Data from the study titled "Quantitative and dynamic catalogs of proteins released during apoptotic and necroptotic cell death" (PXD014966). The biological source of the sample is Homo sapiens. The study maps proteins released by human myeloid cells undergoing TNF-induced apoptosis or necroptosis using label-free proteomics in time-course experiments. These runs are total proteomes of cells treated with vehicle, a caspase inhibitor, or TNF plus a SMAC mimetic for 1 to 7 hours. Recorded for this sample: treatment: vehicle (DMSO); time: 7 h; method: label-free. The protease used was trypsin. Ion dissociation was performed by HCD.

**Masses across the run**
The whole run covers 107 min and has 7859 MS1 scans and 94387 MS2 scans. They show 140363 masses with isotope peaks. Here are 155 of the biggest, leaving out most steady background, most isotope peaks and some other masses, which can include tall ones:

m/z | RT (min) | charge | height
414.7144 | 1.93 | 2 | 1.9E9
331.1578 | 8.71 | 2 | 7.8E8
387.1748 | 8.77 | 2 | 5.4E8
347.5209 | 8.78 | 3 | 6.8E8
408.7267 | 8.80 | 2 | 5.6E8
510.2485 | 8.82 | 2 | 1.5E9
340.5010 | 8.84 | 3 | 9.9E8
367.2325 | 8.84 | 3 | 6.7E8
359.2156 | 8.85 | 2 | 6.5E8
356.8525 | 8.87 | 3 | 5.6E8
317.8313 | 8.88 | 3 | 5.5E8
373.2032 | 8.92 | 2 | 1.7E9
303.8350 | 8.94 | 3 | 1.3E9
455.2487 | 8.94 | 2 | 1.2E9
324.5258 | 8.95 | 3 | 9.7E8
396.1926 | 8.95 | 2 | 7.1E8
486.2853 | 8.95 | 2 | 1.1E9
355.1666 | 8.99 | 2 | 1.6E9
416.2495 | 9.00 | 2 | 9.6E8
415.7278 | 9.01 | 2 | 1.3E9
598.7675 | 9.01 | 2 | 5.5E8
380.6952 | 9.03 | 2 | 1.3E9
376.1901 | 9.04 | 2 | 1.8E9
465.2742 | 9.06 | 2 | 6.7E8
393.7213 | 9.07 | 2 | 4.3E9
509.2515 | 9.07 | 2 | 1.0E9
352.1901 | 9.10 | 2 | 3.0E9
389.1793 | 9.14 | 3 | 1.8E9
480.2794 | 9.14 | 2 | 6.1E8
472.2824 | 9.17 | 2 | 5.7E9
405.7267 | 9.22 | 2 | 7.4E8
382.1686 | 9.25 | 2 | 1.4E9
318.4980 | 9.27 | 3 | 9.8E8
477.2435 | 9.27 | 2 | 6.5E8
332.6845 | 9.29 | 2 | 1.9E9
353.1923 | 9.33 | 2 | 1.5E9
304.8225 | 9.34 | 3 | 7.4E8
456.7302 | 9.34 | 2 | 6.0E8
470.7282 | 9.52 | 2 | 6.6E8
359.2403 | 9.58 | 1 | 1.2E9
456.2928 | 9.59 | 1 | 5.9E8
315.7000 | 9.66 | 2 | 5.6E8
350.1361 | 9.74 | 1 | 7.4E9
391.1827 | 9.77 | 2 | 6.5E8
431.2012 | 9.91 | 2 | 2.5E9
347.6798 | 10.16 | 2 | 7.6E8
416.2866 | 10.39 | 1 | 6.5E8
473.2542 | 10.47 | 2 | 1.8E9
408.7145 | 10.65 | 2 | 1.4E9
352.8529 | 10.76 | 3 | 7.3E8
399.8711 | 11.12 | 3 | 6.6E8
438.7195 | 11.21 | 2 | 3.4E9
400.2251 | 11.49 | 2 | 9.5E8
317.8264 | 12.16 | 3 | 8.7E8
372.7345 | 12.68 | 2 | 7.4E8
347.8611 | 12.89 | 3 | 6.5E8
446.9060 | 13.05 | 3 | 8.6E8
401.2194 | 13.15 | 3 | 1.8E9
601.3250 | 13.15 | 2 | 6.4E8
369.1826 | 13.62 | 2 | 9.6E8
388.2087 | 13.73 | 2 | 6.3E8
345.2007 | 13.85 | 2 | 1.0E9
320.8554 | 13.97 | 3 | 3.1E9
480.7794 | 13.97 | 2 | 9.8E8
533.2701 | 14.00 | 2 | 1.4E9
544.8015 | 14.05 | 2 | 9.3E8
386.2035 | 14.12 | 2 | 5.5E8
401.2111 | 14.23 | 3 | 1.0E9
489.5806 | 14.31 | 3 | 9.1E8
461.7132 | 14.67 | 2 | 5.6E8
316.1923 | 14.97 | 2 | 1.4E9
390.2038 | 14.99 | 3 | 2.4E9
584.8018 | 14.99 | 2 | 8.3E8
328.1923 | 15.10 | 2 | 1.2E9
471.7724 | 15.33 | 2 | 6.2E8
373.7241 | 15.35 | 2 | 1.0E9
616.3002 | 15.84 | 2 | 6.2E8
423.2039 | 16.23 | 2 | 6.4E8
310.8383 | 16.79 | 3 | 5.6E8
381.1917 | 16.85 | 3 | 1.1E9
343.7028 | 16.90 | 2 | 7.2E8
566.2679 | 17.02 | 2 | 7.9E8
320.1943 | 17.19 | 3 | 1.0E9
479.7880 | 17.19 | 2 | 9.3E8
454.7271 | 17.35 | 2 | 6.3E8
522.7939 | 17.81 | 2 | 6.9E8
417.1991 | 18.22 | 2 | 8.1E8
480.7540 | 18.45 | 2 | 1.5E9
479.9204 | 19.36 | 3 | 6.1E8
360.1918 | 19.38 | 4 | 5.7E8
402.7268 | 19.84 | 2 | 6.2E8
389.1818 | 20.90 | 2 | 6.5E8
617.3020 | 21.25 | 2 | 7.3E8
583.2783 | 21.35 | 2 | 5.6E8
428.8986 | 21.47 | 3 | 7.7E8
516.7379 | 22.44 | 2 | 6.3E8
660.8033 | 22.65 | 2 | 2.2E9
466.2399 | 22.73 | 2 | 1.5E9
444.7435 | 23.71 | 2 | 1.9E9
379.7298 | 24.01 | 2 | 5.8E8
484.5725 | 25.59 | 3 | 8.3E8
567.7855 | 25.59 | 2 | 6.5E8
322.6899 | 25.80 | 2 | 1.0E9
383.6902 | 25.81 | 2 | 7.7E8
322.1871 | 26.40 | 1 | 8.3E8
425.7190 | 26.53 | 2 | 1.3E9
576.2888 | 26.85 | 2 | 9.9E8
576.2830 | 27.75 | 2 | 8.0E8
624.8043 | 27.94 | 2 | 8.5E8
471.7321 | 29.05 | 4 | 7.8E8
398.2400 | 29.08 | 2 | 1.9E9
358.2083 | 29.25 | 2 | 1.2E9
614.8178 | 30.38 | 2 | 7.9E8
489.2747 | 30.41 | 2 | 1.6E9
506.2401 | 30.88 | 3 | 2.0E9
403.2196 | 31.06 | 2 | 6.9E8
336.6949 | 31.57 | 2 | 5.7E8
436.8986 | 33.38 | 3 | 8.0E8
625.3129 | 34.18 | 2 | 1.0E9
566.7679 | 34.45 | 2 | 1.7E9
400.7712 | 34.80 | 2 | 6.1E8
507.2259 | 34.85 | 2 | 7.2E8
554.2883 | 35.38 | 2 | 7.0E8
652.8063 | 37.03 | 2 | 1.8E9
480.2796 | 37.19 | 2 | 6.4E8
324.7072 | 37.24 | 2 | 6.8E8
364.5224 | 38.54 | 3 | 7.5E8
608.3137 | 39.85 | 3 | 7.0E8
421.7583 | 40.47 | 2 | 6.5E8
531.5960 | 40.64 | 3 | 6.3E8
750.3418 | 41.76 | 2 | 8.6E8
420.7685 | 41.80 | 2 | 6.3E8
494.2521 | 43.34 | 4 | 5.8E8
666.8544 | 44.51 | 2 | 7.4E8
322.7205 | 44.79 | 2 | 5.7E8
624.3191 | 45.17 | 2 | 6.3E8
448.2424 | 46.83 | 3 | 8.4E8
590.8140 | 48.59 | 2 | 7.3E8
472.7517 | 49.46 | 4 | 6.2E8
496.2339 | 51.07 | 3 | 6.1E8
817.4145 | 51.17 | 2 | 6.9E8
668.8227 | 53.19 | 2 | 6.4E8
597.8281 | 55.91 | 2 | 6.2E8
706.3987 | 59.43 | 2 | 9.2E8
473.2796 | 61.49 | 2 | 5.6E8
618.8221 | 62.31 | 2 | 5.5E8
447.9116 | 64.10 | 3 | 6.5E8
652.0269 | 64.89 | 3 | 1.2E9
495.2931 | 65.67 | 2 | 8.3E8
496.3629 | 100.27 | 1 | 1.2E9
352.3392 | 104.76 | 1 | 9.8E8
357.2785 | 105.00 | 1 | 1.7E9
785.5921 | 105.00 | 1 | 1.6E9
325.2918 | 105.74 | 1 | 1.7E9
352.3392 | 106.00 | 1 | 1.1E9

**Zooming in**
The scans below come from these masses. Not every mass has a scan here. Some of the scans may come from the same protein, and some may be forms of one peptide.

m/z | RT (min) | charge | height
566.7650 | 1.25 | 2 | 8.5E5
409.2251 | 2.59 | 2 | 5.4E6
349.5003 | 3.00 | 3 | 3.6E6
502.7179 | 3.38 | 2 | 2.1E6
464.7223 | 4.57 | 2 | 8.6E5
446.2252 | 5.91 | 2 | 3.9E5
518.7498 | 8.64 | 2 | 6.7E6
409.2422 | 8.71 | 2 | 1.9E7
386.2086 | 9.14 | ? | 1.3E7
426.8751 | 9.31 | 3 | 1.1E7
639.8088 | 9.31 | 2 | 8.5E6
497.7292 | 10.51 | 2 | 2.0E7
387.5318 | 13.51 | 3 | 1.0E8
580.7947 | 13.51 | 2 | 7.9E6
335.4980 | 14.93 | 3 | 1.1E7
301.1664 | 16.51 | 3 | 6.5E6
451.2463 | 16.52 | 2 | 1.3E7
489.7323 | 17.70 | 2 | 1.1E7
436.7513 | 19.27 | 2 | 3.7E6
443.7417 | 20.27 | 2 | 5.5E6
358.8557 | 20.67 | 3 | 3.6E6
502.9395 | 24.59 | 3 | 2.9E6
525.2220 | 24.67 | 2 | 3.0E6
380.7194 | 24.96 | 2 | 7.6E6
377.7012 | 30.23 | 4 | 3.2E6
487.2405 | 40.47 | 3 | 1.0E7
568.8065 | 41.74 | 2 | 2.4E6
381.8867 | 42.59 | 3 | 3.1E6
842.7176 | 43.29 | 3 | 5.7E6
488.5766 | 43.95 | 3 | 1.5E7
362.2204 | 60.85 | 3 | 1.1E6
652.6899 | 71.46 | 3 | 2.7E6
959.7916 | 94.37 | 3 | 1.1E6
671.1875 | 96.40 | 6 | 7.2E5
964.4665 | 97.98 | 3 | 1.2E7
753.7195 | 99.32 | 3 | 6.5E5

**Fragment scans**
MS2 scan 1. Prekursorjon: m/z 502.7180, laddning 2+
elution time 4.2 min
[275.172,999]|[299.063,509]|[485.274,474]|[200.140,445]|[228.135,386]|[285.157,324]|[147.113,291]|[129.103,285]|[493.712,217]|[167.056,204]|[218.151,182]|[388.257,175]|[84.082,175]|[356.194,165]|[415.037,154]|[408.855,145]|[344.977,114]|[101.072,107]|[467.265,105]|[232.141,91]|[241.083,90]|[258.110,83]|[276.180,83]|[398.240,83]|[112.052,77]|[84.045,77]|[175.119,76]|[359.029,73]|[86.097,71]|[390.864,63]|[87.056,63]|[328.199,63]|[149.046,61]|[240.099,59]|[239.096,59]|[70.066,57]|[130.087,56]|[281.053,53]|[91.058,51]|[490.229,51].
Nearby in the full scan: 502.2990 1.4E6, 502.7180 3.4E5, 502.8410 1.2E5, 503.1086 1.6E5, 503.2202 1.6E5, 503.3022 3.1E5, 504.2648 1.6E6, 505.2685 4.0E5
Matched peaks: 84.045 = E-H2O immonium, 101.072 = a1+, 175.119 = y1+, 232.141 = y2+, 240.099 = b2-H2O+, 241.083 = b2-NH3+, 258.110 = b2+, 490.229 = y4+, 493.712 = prec-H2O++
Top candidate: QEQEEEGR
Probability: 90%
From: Cytosolic acyl coenzyme A thioester hydrolase (ACOT7, O00154)

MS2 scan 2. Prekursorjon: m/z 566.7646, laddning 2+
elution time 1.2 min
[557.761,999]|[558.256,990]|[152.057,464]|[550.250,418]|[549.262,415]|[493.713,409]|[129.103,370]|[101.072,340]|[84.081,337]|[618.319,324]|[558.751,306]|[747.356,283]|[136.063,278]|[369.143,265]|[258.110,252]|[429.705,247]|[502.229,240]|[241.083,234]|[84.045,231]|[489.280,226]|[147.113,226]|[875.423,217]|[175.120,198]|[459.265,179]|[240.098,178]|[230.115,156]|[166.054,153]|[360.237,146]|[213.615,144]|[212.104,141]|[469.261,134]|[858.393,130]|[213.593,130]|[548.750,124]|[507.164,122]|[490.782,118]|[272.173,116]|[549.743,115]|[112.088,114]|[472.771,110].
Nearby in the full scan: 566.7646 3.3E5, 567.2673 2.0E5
Against scan 1, the neutral mass is about 128.09 Da heavier. Recurring here: scan 1's b2+. Moved by the same mass: scan 1's y2+ to 360.237 (y3+ here), y4+ to 618.319 (y5+ here).
Matched peaks: 84.045 = E-H2O immonium, 84.081 = K-NH3 immonium, 101.072 = a1+, 112.088 = R-NH3 immonium, 129.103 = y1-H2O+, 147.113 = y1+, 230.115 = a2+, 240.098 = b2-H2O+, 241.083 = b2-NH3+, 258.110 = b2+, 360.237 = y3+, 369.143 = b3-NH3+, 429.705 = y7-NH3++, 489.280 = y4+, 493.713 = b8++, 557.761 = prec-H2O++, 558.256 = prec-NH3++, 618.319 = y5+, 858.393 = y7-NH3+, 875.423 = y7+
Top candidate: QEQEEEGRK
Probability: 99%
From: Cytosolic acyl coenzyme A thioester hydrolase (ACOT7, O00154)

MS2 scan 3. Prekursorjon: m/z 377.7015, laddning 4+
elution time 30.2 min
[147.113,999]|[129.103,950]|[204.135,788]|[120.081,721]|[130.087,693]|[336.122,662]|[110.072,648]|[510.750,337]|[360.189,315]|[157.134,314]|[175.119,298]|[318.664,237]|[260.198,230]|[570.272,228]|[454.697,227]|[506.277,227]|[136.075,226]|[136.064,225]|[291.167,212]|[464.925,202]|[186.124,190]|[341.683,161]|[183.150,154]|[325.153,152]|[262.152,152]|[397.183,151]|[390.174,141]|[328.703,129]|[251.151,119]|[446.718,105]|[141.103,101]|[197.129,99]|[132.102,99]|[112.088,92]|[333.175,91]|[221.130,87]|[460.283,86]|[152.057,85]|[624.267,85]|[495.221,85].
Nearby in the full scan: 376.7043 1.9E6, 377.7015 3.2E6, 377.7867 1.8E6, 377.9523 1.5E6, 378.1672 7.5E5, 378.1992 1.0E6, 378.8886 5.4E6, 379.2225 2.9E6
Matched peaks: 110.072 = H immonium, 112.088 = R-NH3 immonium, 129.103 = y1-H2O+, 130.087 = y1-NH3+, 147.113 = y1+, 260.198 = y2+, 390.174 = b7++, 454.697 = b8++, 464.925 = y12+++, 495.221 = b9-H2O++
Top candidate: N[Deamidated]GERPSHEVQIIK
Probability: 75%
Other contenders: something else, probability 25%
From: RNA helicase aquarius (AQR, O60306), if the peptide is right

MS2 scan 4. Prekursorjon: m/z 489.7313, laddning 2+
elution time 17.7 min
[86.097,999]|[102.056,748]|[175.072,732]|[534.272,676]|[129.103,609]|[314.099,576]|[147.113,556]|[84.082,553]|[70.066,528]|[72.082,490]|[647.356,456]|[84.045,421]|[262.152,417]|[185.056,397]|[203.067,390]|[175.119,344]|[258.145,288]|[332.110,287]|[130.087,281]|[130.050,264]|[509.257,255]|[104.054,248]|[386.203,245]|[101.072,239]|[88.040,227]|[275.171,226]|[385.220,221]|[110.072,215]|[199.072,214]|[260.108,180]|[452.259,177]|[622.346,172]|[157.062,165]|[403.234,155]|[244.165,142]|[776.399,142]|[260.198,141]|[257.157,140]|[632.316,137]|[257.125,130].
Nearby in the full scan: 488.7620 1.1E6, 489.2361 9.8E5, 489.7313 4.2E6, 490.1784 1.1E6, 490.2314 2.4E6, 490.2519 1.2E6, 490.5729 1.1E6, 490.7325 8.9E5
Matched peaks: 84.045 = E-H2O immonium, 84.082 = K-NH3 immonium, 86.097 = L/I immonium, 88.040 = a1+, 101.072 = Q immonium, 102.056 = E immonium, 104.054 = M immonium, 129.103 = y1-H2O+, 130.087 = y1-NH3+, 147.113 = y1+, 175.072 = a2+, 185.056 = b2-H2O+, 203.067 = b2+, 257.125 = int(QQ), 258.145 = y2-NH3+, 260.108 = int(MQ), 275.171 = y2+, 314.099 = b3-H2O+, 332.110 = b3+, 385.220 = y3-H2O+, 386.203 = y3-NH3+, 403.234 = y3+, 534.272 = y4+, 647.356 = y5+, 776.399 = y6+
Top candidate: DSEIMQQK
Probability: 99%
From: Small EDRK-rich factor 2 (SERF2, P84101)

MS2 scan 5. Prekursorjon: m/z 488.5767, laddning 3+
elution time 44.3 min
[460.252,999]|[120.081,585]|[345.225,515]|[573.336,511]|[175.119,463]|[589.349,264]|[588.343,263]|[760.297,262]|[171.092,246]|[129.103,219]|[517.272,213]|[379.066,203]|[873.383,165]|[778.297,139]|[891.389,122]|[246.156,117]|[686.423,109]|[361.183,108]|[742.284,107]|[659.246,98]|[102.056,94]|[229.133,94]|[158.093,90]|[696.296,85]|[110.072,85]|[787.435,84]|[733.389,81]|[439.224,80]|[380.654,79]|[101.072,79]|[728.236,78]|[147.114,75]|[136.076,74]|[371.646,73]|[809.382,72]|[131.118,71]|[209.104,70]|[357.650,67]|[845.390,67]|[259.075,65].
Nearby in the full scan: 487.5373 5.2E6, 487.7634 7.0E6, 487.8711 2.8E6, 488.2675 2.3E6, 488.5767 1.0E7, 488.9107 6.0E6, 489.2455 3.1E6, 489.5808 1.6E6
Matched peaks: 102.056 = a1+, 158.093 = y1-NH3+, 175.119 = y1+, 229.133 = y2-NH3+, 246.156 = y2+, 259.075 = b2-H2O+, 345.225 = y3+, 380.654 = b6-H2O++, 460.252 = y4+, 573.336 = y5+, 659.246 = b5-H2O+, 686.423 = y6+, 760.297 = b6-H2O+, 778.297 = b6+, 873.383 = b7-H2O+, 891.389 = b7+
Top candidate: EM[Oxidation]DRETLIDVAR
Probability: 99%
From: T-complex protein 1 subunit zeta (CCT6A, P40227)

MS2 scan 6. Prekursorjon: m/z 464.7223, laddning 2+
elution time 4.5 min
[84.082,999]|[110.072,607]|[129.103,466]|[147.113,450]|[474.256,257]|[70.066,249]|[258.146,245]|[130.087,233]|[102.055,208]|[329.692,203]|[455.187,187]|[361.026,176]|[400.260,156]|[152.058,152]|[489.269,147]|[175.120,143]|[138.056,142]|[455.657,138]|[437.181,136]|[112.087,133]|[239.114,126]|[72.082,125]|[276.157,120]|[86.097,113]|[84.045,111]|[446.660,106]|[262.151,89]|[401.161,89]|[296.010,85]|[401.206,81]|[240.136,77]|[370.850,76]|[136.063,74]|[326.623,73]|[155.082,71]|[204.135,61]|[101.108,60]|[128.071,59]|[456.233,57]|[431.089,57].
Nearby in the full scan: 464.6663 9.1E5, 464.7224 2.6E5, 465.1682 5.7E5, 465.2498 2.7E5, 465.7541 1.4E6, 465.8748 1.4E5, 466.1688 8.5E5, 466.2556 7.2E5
Matched peaks: 70.066 = P immonium, 84.045 = E-H2O immonium, 84.082 = K-NH3 immonium, 101.108 = K immonium, 102.055 = E immonium, 110.072 = H immonium, 129.103 = y1-H2O+, 130.087 = y1-NH3+, 147.113 = y1+, 239.114 = b2+, 258.146 = y2-H2O+, 276.157 = y2+, 437.181 = b4-H2O+, 455.187 = b4+, 474.256 = y4+
Top candidate: HTTDPTEK
Probability: 95%
From: Guanine nucleotide exchange factor VAV3 (VAV3, Q9UKW4)

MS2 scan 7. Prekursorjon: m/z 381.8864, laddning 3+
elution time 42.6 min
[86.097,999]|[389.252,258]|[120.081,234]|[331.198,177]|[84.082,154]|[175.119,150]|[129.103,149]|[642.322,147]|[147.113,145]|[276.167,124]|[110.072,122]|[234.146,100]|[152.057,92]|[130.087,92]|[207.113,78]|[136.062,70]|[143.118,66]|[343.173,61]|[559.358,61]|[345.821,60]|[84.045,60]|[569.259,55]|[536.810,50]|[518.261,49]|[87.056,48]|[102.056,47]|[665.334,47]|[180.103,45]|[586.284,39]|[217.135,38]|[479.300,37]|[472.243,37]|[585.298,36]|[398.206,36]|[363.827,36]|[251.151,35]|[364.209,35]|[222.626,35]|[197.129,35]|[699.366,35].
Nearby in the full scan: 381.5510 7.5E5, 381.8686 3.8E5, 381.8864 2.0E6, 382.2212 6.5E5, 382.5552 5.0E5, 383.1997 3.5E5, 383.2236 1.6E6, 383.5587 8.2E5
Matched peaks: 84.045 = E-H2O immonium, 86.097 = L/I immonium, 102.056 = E immonium, 175.119 = y1+, 276.167 = y2+, 343.173 = b3+, 389.252 = y3+, 479.300 = y8++, 536.810 = y9++, 559.358 = y5+, 585.298 = b5+, 642.322 = b6+
Top candidate: ADRIEGILTR
Probability: 99%
From: AP-5 complex subunit sigma-1 (AP5S1, Q9NUS5)

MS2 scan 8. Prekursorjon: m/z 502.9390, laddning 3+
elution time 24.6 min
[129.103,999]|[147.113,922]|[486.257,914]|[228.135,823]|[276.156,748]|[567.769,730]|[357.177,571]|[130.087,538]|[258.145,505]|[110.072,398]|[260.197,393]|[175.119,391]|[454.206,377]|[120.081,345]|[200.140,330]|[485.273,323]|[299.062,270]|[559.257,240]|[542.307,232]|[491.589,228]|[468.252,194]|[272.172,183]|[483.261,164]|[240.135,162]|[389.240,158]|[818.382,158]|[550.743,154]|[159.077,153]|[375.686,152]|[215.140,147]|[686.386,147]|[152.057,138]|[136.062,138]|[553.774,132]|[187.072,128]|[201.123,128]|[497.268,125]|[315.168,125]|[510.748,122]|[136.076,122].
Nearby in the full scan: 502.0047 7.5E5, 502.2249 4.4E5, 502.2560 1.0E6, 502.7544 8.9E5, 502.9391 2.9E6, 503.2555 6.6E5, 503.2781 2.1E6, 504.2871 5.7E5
Matched peaks: 110.072 = H immonium, 129.103 = y1-H2O+, 130.087 = y1-NH3+, 147.113 = y1+, 260.197 = y2+, 357.177 = int(EVQ), 454.206 = b8++, 497.268 = prec-NH3+++, 559.257 = b10-NH3++, 567.769 = b10++
Top candidate: NGERPSHEVQIIK
Probability: 90%
From: RNA helicase aquarius (AQR, O60306)

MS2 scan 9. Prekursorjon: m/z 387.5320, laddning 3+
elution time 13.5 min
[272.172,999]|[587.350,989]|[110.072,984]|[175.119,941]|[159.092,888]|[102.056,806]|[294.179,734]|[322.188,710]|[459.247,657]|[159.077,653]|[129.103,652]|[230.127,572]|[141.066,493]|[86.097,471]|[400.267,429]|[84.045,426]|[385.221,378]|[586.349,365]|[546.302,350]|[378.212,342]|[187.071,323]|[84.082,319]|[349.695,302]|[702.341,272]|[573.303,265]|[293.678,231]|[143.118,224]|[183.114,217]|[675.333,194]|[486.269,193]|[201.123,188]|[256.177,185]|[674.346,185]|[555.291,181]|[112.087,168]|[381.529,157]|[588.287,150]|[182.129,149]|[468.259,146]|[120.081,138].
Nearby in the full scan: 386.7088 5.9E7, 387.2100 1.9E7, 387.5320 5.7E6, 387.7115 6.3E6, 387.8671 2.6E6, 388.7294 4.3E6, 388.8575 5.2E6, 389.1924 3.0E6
Matched peaks: 84.045 = E-H2O immonium, 102.056 = E immonium, 110.072 = H immonium, 112.087 = R-NH3 immonium, 120.081 = b2-NH3++, 175.119 = y1+, 230.127 = y3++, 256.177 = b2+, 322.188 = y2+, 381.529 = prec-H2O+++, 385.221 = b3+, 459.247 = y3+, 468.259 = b4-H2O+, 486.269 = b4+, 555.291 = b5-H2O+, 573.303 = b5+, 588.287 = y4+, 674.346 = a6+, 702.341 = b6+
Top candidate: RVETSEHFR
Probability: 99%
From: Lamina-associated polypeptide 2, isoforms beta/gamma (TMPO, P42167)

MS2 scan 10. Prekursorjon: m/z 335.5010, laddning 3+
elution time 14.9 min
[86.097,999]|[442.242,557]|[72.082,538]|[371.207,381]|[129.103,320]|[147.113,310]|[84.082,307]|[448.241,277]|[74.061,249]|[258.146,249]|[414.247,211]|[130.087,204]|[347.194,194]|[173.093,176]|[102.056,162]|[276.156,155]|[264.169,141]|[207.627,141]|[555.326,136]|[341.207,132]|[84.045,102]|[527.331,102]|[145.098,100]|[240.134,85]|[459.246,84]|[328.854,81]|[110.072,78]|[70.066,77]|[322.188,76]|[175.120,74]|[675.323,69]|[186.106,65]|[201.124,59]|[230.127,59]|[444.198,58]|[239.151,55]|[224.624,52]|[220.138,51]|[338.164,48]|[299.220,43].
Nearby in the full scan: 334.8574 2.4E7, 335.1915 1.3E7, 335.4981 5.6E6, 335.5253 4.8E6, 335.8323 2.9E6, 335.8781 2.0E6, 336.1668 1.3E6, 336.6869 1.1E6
Against scan 9, this peptide measures about 156.09 Da lighter. Shared peaks include that scan's y1+, y2+, y3+ and y3++.
Matched peaks: 72.082 = V immonium, 74.061 = T immonium, 84.045 = E-H2O immonium, 102.056 = E immonium, 110.072 = H immonium, 175.120 = y1+, 201.124 = a2+, 230.127 = y3++, 322.188 = y2+, 338.164 = y5++, 459.246 = y3+, 675.323 = y5+
Top candidate: VETSEHFR
Probability: 65%
Other contenders: something else, probability 35%
From: Lamina-associated polypeptide 2, isoforms beta/gamma (TMPO, P42167), if the peptide is right
Probably co-isolated: VRDALTAEK [z=3] - 147.113 = y1+, 276.156 = y2+, 347.194 = y3+, 371.207 = b3+, 442.242 = b4+, 448.241 = y4+, 555.326 = b5+

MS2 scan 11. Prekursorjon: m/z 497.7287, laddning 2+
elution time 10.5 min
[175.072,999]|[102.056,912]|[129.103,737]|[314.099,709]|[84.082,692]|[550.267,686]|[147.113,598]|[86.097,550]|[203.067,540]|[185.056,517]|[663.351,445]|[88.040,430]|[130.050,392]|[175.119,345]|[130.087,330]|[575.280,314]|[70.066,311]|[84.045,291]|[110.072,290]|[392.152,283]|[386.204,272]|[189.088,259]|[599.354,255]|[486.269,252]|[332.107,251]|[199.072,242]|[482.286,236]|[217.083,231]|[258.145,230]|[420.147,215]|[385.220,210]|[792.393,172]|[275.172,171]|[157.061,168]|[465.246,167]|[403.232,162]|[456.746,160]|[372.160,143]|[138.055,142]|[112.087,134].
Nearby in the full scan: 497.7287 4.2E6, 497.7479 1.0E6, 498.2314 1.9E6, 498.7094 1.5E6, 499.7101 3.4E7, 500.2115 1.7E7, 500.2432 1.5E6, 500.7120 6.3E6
Against scan 4, the neutral mass is about 15.99 Da heavier. Shared peaks include that scan's b2+, b3+, y1+, y2+ and y3+. Shifted by that mass: that scan's y4+ to 550.267, y5+ to 663.351, y6+ to 792.393.
Matched peaks: 84.045 = E-H2O immonium, 84.082 = K-NH3 immonium, 86.097 = L/I immonium, 88.040 = a1+, 102.056 = E immonium, 129.103 = y1-H2O+, 130.087 = y1-NH3+, 147.113 = y1+, 175.072 = a2+, 185.056 = b2-H2O+, 189.088 = int(SE-CO), 199.072 = int(SE-H2O), 203.067 = b2+, 217.083 = int(SE), 258.145 = y2-NH3+, 275.172 = y2+, 314.099 = b3-H2O+, 332.107 = b3+, 385.220 = y3-H2O+, 386.204 = y3-NH3+, 403.232 = y3+, 486.269 = y4-CH4SO+, 550.267 = y4+, 599.354 = y5-CH4SO+, 663.351 = y5+, 792.393 = y6+
Top candidate: DSEIM[Oxidation]QQK
Probability: 99%
From: Small EDRK-rich factor 2 (SERF2, P84101)

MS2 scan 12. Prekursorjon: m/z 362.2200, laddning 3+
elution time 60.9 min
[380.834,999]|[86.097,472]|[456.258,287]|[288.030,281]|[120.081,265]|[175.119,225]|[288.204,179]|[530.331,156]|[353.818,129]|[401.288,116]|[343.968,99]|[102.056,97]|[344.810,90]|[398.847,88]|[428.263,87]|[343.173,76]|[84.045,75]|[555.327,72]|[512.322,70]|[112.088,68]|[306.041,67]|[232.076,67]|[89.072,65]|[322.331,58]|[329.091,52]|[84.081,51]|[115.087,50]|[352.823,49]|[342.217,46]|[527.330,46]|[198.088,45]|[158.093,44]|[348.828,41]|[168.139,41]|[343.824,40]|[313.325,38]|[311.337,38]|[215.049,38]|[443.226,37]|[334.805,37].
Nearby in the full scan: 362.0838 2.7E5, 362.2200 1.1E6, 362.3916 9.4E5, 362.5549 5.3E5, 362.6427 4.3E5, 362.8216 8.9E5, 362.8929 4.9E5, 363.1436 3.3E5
Matched peaks: 84.045 = E-H2O immonium, 86.097 = L/I immonium, 102.056 = E immonium, 112.088 = R-NH3 immonium, 158.093 = y1-NH3+, 175.119 = y1+, 288.204 = y2+, 343.173 = b3+, 401.288 = y3+, 428.263 = a4+, 456.258 = b4+, 512.322 = y4-H2O+, 527.330 = a5+, 530.331 = y4+, 555.327 = b5+
Top candidate: DRALVELLR
Probability: 99%
From: Rho guanine nucleotide exchange factor 2 (ARHGEF2, Q92974)

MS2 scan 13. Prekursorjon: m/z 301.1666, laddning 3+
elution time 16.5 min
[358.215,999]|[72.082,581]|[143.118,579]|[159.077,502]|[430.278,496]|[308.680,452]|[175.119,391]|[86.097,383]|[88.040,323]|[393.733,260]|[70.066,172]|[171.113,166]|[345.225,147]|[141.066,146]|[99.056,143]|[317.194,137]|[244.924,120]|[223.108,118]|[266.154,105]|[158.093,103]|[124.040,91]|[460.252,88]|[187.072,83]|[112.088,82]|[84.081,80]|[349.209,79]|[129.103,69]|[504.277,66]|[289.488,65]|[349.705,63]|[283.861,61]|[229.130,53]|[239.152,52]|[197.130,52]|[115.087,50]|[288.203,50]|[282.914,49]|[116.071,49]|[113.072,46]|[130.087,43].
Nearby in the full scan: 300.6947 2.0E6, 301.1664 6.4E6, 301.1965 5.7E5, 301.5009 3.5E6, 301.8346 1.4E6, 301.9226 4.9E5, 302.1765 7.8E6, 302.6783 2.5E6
Matched peaks: 72.082 = V immonium, 86.097 = L/I immonium, 88.040 = a1+, 112.088 = R-NH3 immonium, 143.118 = int(AV-CO), 158.093 = y1-NH3+, 159.077 = a2+, 171.113 = int(AV), 175.119 = y1+, 187.072 = b2+, 288.203 = y2+, 308.680 = y5++, 345.225 = y3+, 349.209 = y6-H2O++, 349.705 = y6-NH3++, 358.215 = y6++, 393.733 = y7++, 460.252 = y4+
Top candidate: DAVRDGLR
Probability: 99%
From: T-complex protein 1 subunit zeta (CCT6A, P40227)

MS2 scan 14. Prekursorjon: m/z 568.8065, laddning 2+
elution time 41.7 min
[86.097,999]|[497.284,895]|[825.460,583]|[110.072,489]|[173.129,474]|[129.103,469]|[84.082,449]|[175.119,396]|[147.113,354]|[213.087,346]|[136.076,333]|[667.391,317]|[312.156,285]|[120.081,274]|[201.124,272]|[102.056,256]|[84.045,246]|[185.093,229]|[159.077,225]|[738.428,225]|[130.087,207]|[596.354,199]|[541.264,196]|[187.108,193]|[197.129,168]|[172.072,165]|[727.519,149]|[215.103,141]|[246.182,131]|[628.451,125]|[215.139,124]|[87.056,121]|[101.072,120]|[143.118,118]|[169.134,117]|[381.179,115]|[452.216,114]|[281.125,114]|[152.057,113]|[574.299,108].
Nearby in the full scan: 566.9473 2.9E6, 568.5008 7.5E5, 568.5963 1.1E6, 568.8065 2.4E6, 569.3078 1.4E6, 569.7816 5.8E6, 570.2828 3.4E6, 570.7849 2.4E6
Matched peaks: 175.119 = y1+, 185.093 = a2+, 213.087 = b2+, 312.156 = b3+, 381.179 = b4-H2O+, 452.216 = b5-H2O+, 497.284 = y5+, 541.264 = b6+, 596.354 = y6+, 667.391 = y7+, 738.428 = y8+, 825.460 = y9+
Top candidate: DPVSAAVPAPGR
Probability: 99%
From: Rho GTPase-activating protein 17 (ARHGAP17, Q68EM7)

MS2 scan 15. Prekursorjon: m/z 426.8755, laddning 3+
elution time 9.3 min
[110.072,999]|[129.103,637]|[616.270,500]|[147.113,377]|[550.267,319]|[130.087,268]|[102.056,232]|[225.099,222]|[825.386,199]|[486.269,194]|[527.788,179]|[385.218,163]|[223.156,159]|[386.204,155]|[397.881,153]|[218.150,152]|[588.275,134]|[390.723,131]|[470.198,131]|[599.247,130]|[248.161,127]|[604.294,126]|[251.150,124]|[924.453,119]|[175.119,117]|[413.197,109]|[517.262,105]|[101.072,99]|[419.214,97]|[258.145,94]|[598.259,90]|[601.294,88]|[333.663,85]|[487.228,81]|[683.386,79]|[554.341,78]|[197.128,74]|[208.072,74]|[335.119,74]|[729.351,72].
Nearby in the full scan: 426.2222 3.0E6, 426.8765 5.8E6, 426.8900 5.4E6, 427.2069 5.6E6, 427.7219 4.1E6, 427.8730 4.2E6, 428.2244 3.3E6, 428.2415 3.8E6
Compared with scan 11, this peptide measures about 284.16 Da heavier. Shared peaks include scan 11's y1+ and y4+. Shifted by that mass: scan 11's b2+ to 487.228 (b4+ here), b3+ to 616.270 (b5+ here).
Matched peaks: 101.072 = a1+, 102.056 = E immonium, 129.103 = y1-H2O+, 130.087 = y1-NH3+, 147.113 = y1+, 258.145 = y2-NH3+, 385.218 = y3-H2O+, 386.204 = y3-NH3+, 470.198 = b4-NH3+, 486.269 = y4-CH4SO+, 487.228 = b4+, 550.267 = y4+, 588.275 = a5+, 598.259 = b5-H2O+, 599.247 = b5-NH3+, 616.270 = b5+, 729.351 = b6+
Top candidate: QRDSEIM[Oxidation]QQK
Probability: 90%
From: Small EDRK-rich factor 2 (SERF2, P84101)

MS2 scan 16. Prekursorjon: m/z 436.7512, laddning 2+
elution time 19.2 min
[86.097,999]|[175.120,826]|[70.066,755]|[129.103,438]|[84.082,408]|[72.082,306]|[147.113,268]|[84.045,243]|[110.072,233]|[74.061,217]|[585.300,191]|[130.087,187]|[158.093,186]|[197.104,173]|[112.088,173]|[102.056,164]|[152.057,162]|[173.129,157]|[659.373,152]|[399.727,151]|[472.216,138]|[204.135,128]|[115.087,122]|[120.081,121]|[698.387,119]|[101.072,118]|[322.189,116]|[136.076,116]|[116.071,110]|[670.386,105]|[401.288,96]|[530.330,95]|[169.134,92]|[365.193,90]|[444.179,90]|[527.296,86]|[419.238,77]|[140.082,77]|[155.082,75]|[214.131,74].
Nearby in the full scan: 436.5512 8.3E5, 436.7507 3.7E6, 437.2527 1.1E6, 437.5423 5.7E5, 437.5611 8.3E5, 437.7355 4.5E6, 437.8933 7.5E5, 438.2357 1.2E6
Matched peaks: 84.045 = E-H2O immonium, 86.097 = L/I immonium, 102.056 = E immonium, 112.088 = R-NH3 immonium, 158.093 = y1-NH3+, 175.120 = y1+, 197.104 = b2-NH3+, 214.131 = b2+, 399.727 = y6-NH3++, 401.288 = y3+, 472.216 = b4+, 530.330 = y4+, 585.300 = b5+, 659.373 = y5+, 670.386 = a6+, 698.387 = b6+
Top candidate: GREELLR
Probability: 98%
From: Rho guanine nucleotide exchange factor 2 (ARHGEF2, Q92974) (or a close relative)

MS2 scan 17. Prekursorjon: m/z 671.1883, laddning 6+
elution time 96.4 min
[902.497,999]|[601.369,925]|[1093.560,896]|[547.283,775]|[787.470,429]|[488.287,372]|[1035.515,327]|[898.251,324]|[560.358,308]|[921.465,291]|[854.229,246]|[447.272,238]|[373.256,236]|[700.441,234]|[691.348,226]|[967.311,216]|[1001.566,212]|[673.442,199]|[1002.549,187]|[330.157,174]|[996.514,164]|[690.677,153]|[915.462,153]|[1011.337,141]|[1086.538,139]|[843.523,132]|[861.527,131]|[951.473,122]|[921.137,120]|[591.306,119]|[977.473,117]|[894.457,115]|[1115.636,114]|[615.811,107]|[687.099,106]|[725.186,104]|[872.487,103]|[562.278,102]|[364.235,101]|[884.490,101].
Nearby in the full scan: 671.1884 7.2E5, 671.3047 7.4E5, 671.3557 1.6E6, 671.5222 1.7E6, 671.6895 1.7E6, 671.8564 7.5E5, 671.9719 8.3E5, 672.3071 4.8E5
Matched peaks: 364.235 = int(LHL), 447.272 = int(PVLH), 547.283 = y9++, 560.358 = int(PVLHL), 562.278 = y4+, 591.306 = int(PAVWH), 615.811 = y10++, 673.442 = int(PVLHLI), 690.677 = y18+++, 921.137 = y24+++, 921.465 = y24+++ 13C, 951.473 = y16++, 996.514 = y8+, 1035.515 = y18++, 1093.560 = y9+
Top candidate: GVPVLHLISTPFPAVWHTPADTEVNLHPPTVHNLC[Carbamidomethyl]R
Probability: 60%
Other contenders: something else, probability 40%
From: Glutaminyl-peptide cyclotransferase-like protein (QPCTL, Q9NXS2), if the peptide is right

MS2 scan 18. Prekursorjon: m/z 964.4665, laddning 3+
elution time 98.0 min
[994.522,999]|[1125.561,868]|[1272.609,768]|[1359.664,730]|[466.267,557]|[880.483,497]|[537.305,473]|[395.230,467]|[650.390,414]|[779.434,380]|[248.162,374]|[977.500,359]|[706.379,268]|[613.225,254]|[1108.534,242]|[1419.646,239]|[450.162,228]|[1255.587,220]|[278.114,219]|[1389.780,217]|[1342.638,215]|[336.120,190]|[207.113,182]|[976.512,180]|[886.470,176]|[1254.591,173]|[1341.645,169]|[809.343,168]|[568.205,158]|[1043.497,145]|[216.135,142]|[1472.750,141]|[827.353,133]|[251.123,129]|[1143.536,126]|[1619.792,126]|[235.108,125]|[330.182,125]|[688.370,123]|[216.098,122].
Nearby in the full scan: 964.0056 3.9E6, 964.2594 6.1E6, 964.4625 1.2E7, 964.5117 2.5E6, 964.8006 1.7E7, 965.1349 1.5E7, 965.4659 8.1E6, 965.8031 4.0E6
Matched peaks: 207.113 = int(SF-CO), 216.098 = int(NT), 216.135 = int(SK), 235.108 = int(SF), 248.162 = y2+, 278.114 = int(YN), 336.120 = b3+, 395.230 = y3+, 450.162 = b4+, 466.267 = y4+, 537.305 = y5+, 613.225 = b5+, 650.390 = y6+, 779.434 = y7+, 809.343 = b7-H2O+, 827.353 = b7+, 880.483 = y8+, 976.512 = y9-H2O+, 977.500 = y9-NH3+, 994.522 = y9+, 1108.534 = y10-NH3+, 1125.561 = y10+, 1143.536 = b10+, 1341.645 = y12-H2O+, 1342.638 = y12-NH3+, 1359.664 = y12+, 1419.646 = b12+, 1472.750 = y13+
Top candidate: DGYNYTLSKTEFLSFMNTELAAFTK
Probability: 99%
From: Protein S100-A11 (S100A11, P31949)

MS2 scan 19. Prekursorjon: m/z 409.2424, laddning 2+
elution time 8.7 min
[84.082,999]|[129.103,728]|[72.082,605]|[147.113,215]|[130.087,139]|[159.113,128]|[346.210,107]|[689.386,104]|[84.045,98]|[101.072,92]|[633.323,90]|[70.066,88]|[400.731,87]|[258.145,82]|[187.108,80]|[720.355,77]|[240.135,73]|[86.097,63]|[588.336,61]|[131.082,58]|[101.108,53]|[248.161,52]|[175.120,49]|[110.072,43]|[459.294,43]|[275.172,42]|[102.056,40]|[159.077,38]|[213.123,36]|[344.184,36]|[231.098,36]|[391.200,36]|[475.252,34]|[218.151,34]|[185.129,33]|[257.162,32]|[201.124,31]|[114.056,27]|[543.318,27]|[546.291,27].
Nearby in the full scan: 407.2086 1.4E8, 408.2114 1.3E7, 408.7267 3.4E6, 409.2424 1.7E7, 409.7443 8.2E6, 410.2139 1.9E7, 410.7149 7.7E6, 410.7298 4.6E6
Matched peaks: 84.045 = E-H2O immonium, 84.082 = K-NH3 immonium, 86.097 = L/I immonium, 101.072 = Q immonium, 101.108 = a1+, 102.056 = E immonium, 129.103 = y1-H2O+, 130.087 = y1-NH3+, 147.113 = y1+, 213.123 = b2-NH3+, 257.162 = y2-H2O+, 258.145 = y2-NH3+, 275.172 = y2+, 344.184 = int(TEL), 346.210 = y3+, 400.731 = prec-NH3++, 459.294 = y4+, 543.318 = b5+, 588.336 = y5+, 689.386 = y6+
Top candidate: KTELAQK
Probability: 99%
From: IST1 homolog (IST1, P53990) (or a close relative)
Probably co-isolated: VSSAEGAAK [z=2] - 187.108 = b2+, 218.151 = y2+, 475.252 = y5+, 546.291 = y6+, 633.323 = y7+, 720.355 = y8+

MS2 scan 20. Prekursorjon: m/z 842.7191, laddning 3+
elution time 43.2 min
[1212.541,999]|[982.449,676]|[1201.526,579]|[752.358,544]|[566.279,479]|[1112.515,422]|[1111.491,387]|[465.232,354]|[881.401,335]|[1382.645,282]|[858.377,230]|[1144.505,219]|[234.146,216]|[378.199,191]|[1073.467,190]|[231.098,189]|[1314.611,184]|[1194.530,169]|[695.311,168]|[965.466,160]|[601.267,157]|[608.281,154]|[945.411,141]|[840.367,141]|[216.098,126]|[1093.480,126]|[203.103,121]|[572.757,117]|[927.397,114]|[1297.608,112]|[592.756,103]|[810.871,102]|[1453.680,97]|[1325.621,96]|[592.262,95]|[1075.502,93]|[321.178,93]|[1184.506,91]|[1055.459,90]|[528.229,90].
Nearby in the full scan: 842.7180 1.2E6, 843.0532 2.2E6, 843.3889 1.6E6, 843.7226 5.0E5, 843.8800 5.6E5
Matched peaks: 203.103 = int(TE-CO), 216.098 = int(QS), 231.098 = int(TE), 234.146 = y2+, 321.178 = y3+, 378.199 = y4+, 465.232 = y5+, 528.229 = b9-H2O++, 566.279 = y6+, 572.757 = b10++, 592.262 = b11-H2O++, 592.756 = b11-NH3++, 601.267 = b11++, 608.281 = b5+, 695.311 = b6+, 752.358 = y7+, 840.367 = b7-H2O+, 858.377 = b7+, 881.401 = y8+, 927.397 = b8-H2O+, 945.411 = b8+, 982.449 = y9+, 1055.459 = b9-H2O+, 1073.467 = b9+, 1093.480 = y10-H2O+, 1111.491 = y10+, 1144.505 = b10+, 1184.506 = b11-NH3+, 1194.530 = y11-H2O+, 1201.526 = b11+, 1212.541 = y11+, 1314.611 = b12+, 1325.621 = y12+, 1382.645 = y13+, 1453.680 = y14+
Top candidate: VEHNQSYSQAGITETEWTSGSSK
Probability: 99%
From: Lamina-associated polypeptide 2, isoforms beta/gamma (TMPO, P42167)

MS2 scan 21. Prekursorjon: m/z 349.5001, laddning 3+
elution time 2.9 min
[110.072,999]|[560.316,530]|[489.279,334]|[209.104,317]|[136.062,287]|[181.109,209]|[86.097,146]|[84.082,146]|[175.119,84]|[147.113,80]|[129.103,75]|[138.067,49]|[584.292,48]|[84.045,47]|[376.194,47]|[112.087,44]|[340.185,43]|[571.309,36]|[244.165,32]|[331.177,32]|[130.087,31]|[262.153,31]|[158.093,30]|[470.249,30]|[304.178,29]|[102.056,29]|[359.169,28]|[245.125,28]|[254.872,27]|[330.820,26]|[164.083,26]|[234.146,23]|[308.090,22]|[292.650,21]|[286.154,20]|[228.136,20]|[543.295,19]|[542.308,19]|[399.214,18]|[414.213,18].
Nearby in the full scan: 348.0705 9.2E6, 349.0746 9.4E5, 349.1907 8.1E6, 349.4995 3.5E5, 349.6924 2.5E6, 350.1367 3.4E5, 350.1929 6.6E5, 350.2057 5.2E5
Matched peaks: none
Top candidate: no confident match

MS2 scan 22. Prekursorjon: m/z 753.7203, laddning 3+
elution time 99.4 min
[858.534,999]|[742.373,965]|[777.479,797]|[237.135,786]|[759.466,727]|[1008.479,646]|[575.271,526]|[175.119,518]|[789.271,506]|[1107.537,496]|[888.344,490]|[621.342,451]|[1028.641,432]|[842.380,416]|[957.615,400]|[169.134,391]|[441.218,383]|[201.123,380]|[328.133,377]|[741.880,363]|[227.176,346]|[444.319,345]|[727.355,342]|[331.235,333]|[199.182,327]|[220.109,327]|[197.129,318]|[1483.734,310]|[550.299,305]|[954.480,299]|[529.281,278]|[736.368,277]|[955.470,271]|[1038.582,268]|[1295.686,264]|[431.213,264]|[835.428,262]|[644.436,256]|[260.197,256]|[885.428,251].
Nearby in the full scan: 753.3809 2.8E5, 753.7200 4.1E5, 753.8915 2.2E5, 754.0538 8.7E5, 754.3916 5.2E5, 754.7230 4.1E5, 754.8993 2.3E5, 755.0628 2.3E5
Matched peaks: 237.135 = b2+, 260.197 = y2+, 331.235 = y3+, 444.319 = y4+, 550.299 = b5+, 621.342 = b6+, 644.436 = y6+, 759.466 = y7+, 789.271 = b7+, 858.534 = y8+, 888.344 = b8+, 1028.641 = y10+
Top candidate: VHAELADVLTEAVVDSILAIK plus an iron(III) ion in place of three protons (+52.911 Da), site not determined
Probability: 90%
From: T-complex protein 1 subunit zeta (CCT6A, P40227)

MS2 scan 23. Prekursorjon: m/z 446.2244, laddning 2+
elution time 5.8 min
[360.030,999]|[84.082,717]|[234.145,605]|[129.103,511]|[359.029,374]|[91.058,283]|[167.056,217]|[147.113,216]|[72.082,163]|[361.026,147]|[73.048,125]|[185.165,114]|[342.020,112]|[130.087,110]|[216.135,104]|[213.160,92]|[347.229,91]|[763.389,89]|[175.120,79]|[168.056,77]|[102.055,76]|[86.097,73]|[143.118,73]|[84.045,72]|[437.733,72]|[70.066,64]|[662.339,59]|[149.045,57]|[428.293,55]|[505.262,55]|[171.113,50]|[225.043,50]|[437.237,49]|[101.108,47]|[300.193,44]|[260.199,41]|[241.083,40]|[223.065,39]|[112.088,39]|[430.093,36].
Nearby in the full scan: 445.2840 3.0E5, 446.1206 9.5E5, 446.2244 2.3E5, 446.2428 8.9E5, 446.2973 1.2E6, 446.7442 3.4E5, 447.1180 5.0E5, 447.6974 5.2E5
Matched peaks: 72.082 = V immonium, 84.045 = E-H2O immonium, 84.082 = K-NH3 immonium, 101.108 = K immonium, 102.055 = E immonium, 129.103 = y1-H2O+, 130.087 = y1-NH3+, 143.118 = a2+, 147.113 = y1+, 171.113 = b2+, 505.262 = y4+
Top candidate: VASEQTEK
Probability: 90%
From: Pleckstrin homology domain-containing family O member 2 (PLEKHO2, Q8TD55)

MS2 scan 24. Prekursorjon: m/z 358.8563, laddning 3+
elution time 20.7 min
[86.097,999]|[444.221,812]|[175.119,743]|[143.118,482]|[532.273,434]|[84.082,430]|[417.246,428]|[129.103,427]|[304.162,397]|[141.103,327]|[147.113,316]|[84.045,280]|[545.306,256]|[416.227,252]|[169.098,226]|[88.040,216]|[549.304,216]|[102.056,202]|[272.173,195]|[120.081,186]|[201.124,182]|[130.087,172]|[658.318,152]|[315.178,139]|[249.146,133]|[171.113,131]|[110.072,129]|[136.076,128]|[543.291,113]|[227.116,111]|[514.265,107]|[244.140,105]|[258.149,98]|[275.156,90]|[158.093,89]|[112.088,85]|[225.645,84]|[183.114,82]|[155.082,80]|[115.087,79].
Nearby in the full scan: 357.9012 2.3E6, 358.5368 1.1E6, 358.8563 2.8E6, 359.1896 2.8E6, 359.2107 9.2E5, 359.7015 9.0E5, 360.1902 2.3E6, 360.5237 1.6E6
Matched peaks: 84.045 = E-H2O immonium, 86.097 = L/I immonium, 88.040 = D immonium, 102.056 = E immonium, 112.088 = R-NH3 immonium, 158.093 = b3++, 175.119 = y1+, 227.116 = b2-NH3+, 244.140 = b2+, 304.162 = y2+, 315.178 = b3+, 416.227 = a4+, 417.246 = y3+, 444.221 = b4+, 514.265 = y4-H2O+, 532.273 = y4+, 543.291 = b5+, 658.318 = b6+
Top candidate: SRAEVDLER
Probability: 99%
From: GMP reductase 1 (GMPR, P36959)

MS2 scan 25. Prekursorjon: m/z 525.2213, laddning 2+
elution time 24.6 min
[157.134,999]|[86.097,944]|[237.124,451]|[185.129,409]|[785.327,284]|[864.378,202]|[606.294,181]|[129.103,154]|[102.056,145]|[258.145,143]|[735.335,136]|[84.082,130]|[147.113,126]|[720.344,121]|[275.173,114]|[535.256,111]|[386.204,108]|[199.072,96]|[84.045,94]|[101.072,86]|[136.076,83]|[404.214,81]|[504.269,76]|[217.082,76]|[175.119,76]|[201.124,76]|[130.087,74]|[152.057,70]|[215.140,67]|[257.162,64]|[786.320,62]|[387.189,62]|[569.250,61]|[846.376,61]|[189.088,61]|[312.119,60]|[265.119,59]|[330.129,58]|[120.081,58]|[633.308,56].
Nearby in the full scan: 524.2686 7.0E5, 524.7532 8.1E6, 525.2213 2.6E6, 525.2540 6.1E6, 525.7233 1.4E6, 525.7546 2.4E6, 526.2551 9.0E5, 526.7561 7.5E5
Matched peaks: 84.045 = E-H2O immonium, 102.056 = E immonium, 120.081 = F immonium, 136.076 = Y immonium, 175.119 = y1+, 237.124 = a2+, 265.119 = b2+, 569.250 = y4+, 785.327 = y6+
Top candidate: TYSEFC[Carbamidomethyl]SR
Probability: 90%
From: Rho guanine nucleotide exchange factor 2 (ARHGEF2, Q92974)
Probably co-isolated: ALEEAMEQK [z=2] - 147.113 = y1+, 185.129 = b2+, 275.173 = y2+, 404.214 = y3+, 535.256 = y4+, 606.294 = y5+, 735.335 = y6+, 864.378 = y7+

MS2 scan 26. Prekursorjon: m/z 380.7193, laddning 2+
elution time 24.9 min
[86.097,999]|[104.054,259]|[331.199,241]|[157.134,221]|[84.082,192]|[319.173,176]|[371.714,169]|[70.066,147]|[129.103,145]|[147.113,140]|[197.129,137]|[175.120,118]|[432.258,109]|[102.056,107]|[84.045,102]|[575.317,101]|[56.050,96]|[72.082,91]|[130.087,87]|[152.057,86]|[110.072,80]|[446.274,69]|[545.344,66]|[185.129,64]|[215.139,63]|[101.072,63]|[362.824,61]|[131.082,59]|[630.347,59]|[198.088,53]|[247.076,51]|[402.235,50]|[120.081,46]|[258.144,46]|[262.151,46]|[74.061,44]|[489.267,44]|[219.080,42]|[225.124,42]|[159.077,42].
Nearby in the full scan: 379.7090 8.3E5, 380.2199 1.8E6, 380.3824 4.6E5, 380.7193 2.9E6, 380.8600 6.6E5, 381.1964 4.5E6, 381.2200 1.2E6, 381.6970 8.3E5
Matched peaks: 84.045 = Q-NH3 immonium, 86.097 = L/I immonium, 101.072 = a1+, 175.120 = y1+, 198.088 = b2-H2O+, 258.144 = int(LGS), 262.151 = y2+, 319.173 = y3+, 371.714 = prec-H2O++, 432.258 = y4+, 545.344 = y5+
Top candidate: QSLLGSR
Probability: 99%
From: Rho guanine nucleotide exchange factor 2 (ARHGEF2, Q92974)

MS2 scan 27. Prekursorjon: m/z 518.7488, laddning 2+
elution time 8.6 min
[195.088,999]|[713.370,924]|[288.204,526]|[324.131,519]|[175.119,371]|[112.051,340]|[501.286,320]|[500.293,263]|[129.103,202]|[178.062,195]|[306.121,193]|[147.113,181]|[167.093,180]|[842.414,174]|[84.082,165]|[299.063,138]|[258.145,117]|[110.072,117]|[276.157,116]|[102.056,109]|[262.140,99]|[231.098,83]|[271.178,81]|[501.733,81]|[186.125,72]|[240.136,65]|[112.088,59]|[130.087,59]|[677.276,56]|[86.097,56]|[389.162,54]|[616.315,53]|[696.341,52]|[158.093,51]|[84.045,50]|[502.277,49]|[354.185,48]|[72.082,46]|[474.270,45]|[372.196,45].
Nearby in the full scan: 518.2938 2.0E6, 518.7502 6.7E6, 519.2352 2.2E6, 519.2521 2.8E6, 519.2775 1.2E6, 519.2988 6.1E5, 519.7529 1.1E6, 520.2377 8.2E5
Matched peaks: 84.045 = E-H2O immonium, 102.056 = E immonium, 110.072 = H immonium, 112.088 = R-NH3 immonium, 158.093 = y1-NH3+, 167.093 = a2+, 175.119 = y1+, 195.088 = b2+, 306.121 = b3-H2O+, 324.131 = b3+, 616.315 = y6+, 696.341 = y7-NH3+, 713.370 = y7+, 842.414 = y8+
Top candidate: GHEPGQAANR
Probability: 90%
From: Exportin-4 (XPO4, Q9C0E2)

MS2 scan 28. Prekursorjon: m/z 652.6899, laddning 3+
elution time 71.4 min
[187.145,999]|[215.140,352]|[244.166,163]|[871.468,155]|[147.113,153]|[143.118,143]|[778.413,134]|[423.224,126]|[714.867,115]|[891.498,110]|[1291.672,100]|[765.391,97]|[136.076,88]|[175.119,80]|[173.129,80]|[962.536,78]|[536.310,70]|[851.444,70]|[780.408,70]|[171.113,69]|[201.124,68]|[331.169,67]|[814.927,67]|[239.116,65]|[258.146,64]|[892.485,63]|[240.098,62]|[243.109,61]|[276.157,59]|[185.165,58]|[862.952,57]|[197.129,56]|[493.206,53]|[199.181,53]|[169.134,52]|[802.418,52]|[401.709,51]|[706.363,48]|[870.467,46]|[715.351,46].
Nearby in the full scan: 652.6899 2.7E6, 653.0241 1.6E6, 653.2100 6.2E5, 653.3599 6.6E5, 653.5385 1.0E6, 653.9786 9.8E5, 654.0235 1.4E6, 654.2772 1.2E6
Matched peaks: 147.113 = y1+, 173.129 = int(VT-CO), 187.145 = a2+, 197.129 = b2-H2O+, 201.124 = int(VT), 215.140 = b2+, 239.116 = int(TH), 243.109 = int(NQ), 258.146 = y2-H2O+, 276.157 = y2+, 423.224 = y3+, 536.310 = y4+, 714.867 = y12++, 765.391 = y13++, 778.413 = y6+, 814.927 = y14++, 862.952 = y15-NH3++, 871.468 = y15++, 891.498 = y7+, 962.536 = y8+, 1291.672 = y11+
Top candidate: TLIVTHSNQALNQLFEK
Probability: 99%
From: RNA helicase aquarius (AQR, O60306)

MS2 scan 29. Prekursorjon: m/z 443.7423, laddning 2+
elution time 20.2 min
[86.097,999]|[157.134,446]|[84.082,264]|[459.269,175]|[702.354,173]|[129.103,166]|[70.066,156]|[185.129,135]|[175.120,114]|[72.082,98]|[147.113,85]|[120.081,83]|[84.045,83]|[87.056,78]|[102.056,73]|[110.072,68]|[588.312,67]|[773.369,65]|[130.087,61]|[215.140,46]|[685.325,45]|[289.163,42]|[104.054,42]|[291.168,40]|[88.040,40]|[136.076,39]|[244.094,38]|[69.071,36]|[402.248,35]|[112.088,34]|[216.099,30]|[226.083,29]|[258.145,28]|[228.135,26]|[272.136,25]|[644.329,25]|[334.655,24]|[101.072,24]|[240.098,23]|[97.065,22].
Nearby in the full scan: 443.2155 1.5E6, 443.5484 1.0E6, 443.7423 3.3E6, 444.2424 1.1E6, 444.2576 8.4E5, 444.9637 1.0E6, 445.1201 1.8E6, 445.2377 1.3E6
Matched peaks: 84.045 = E-H2O immonium, 86.097 = L/I immonium, 87.056 = N immonium, 102.056 = E immonium, 112.088 = R-NH3 immonium, 157.134 = a2+, 175.120 = y1+, 185.129 = b2+, 216.099 = int(NE-CO), 226.083 = int(NE-H2O), 228.135 = int(LN), 244.094 = int(NE), 272.136 = y2-NH3+, 289.163 = y2+, 402.248 = y3+, 459.269 = y4+, 588.312 = y5+, 685.325 = y6-NH3+, 702.354 = y6+
Top candidate: ALNEGINR
Probability: 99%
From: Pleckstrin homology domain-containing family O member 2 (PLEKHO2, Q8TD55)

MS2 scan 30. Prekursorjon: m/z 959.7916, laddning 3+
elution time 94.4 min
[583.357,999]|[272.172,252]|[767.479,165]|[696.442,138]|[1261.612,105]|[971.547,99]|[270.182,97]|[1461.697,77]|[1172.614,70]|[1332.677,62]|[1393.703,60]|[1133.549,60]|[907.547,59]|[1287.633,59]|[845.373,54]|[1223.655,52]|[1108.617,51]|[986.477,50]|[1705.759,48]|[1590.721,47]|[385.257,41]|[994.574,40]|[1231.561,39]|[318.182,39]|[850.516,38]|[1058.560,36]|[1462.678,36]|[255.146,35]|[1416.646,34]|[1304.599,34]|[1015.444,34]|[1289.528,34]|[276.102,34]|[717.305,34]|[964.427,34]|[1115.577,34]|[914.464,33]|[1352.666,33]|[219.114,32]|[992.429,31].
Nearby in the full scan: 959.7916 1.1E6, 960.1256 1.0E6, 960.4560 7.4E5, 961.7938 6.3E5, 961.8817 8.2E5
Matched peaks: 219.114 = int(FA), 255.146 = y2-NH3+, 270.182 = b3+, 272.172 = y2+, 276.102 = int(GM[Oxidation]A), 318.182 = int(GLF), 385.257 = y3+, 583.357 = y5+, 696.442 = y6+, 767.479 = y7+, 850.516 = y8-CH4SO+, 986.477 = b9+, 994.574 = y10-CH4SO+, 1058.560 = y10+, 1108.617 = y12-CH4SO+, 1133.549 = b10+, 1172.614 = y12+, 1261.612 = b11+, 1287.633 = y13+, 1304.599 = y24++, 1461.697 = b13+, 1590.721 = b14+, 1705.759 = b15+
Top candidate: VGLFAEMTHFQAEEDGGSGM[Oxidation]ALPTLPR
Probability: 99%
From: Rho guanine nucleotide exchange factor 2 (ARHGEF2, Q92974)

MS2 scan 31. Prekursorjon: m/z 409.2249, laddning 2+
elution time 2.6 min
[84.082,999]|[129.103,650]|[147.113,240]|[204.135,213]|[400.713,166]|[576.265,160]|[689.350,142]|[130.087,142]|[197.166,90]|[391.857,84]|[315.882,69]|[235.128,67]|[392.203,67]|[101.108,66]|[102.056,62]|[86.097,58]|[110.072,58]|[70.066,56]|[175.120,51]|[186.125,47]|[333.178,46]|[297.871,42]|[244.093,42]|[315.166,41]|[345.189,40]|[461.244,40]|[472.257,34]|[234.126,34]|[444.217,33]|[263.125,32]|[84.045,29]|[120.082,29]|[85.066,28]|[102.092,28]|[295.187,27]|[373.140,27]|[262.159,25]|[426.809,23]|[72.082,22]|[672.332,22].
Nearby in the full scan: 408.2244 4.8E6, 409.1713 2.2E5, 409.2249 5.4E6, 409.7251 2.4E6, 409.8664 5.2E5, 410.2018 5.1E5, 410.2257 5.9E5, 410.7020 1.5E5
Matched peaks: 84.045 = E-H2O immonium, 84.082 = K-NH3 immonium, 86.097 = L/I immonium, 101.108 = a1+, 102.056 = E immonium, 129.103 = y1-H2O+, 130.087 = y1-NH3+, 147.113 = y1+, 186.125 = y2-H2O+, 204.135 = y2+, 315.166 = y3-H2O+, 333.178 = y3+, 400.713 = prec-NH3++, 576.265 = y5+, 689.350 = y6+
Top candidate: KIDQEGK
Probability: 99%
From: Complex I assembly factor ACAD9, mitochondrial (ACAD9, Q9H845)

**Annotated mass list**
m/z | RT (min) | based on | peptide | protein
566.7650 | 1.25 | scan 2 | QEQEEEGRK | ACOT7
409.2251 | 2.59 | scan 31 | KIDQEGK | ACAD9
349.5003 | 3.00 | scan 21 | no label | -
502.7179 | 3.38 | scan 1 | QEQEEEGR | ACOT7
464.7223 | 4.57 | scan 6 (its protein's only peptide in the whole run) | HTTDPTEK | VAV3 (rests on one peptide)
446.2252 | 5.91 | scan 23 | VASEQTEK | PLEKHO2
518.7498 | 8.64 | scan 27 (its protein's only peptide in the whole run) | GHEPGQAANR | XPO4 (rests on one peptide)
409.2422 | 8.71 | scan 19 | KTELAQK | IST1 (or a close relative)
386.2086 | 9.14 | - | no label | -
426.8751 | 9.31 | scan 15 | QRDSEIM[Oxidation]QQK | SERF2
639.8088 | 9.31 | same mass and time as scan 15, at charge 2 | QRDSEIM[Oxidation]QQK | SERF2
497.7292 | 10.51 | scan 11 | DSEIM[Oxidation]QQK | SERF2
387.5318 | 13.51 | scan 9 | RVETSEHFR | TMPO
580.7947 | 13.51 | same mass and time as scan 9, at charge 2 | RVETSEHFR | TMPO
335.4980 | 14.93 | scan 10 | VETSEHFR (uncertain) | TMPO, if the peptide is right
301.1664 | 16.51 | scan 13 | DAVRDGLR | CCT6A
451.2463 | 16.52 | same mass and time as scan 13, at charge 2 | DAVRDGLR | CCT6A
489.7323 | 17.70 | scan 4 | DSEIMQQK | SERF2
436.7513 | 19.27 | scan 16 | GREELLR | ARHGEF2 (or a close relative)
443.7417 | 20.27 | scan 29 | ALNEGINR | PLEKHO2
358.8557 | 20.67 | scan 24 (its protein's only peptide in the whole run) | SRAEVDLER | GMPR (rests on one peptide)
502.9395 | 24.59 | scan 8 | NGERPSHEVQIIK | AQR
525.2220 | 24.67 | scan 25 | TYSEFC[Carbamidomethyl]SR | ARHGEF2
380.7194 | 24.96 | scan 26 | QSLLGSR | ARHGEF2
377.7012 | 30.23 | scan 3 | N[Deamidated]GERPSHEVQIIK (uncertain) | AQR, if the peptide is right
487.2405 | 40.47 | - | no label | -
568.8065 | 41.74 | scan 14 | DPVSAAVPAPGR | ARHGAP17
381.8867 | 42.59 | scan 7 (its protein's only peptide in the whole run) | ADRIEGILTR | AP5S1 (rests on one peptide)
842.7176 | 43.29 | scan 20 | VEHNQSYSQAGITETEWTSGSSK | TMPO
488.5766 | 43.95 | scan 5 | EM[Oxidation]DRETLIDVAR | CCT6A
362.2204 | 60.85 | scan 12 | DRALVELLR | ARHGEF2
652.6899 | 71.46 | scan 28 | TLIVTHSNQALNQLFEK | AQR
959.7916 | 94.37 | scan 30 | VGLFAEMTHFQAEEDGGSGM[Oxidation]ALPTLPR | ARHGEF2
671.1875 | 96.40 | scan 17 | GVPVLHLISTPFPAVWHTPADTEVNLHPPTVHNLC[Carbamidomethyl]R (uncertain) | QPCTL, if the peptide is right
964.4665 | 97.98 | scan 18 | DGYNYTLSKTEFLSFMNTELAAFTK | S100A11
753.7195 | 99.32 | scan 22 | VHAELADVLTEAVVDSILAIK and an iron(III) ion in place of three protons (+52.911 Da), position not fixed by the fragments | CCT6A

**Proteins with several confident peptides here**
- Scans 1 and 2: 2 peptides of Cytosolic acyl coenzyme A thioester hydrolase (ACOT7, O00154). These scans cover residues 184-192 of its 380 residues.
- Scans 4, 11 and 15: 2 peptides of Small EDRK-rich factor 2 (SERF2, P84101). These scans cover residues 38-47 of its 59 residues.
- Scans 5, 13 and 22: 3 peptides of T-complex protein 1 subunit zeta (CCT6A, P40227). These scans cover residues 142-153, 160-180 and 389-396 of its 531 residues.
- Scans 8 and 28: 2 peptides of RNA helicase aquarius (AQR, O60306). These scans cover residues 849-865 and 1344-1356 of its 1485 residues. Scan 3 may belong here too.
- Scans 9 and 20: 2 peptides of Lamina-associated polypeptide 2, isoforms beta/gamma (TMPO, P42167). These scans cover residues 217-239 and 261-269 of its 454 residues. Scan 10 may belong here too.
- Scans 12, 16, 25, 26 and 30: 5 peptides of Rho guanine nucleotide exchange factor 2 (ARHGEF2, Q92974). These scans cover residues 132-138, 337-344, 464-470, 601-609 and 612-638 of its 986 residues. 1 of the peptides could also come from a close relative.
- Scans 23 and 29: 2 peptides of Pleckstrin homology domain-containing family O member 2 (PLEKHO2, Q8TD55). These scans cover residues 113-120 and 418-425 of its 490 residues.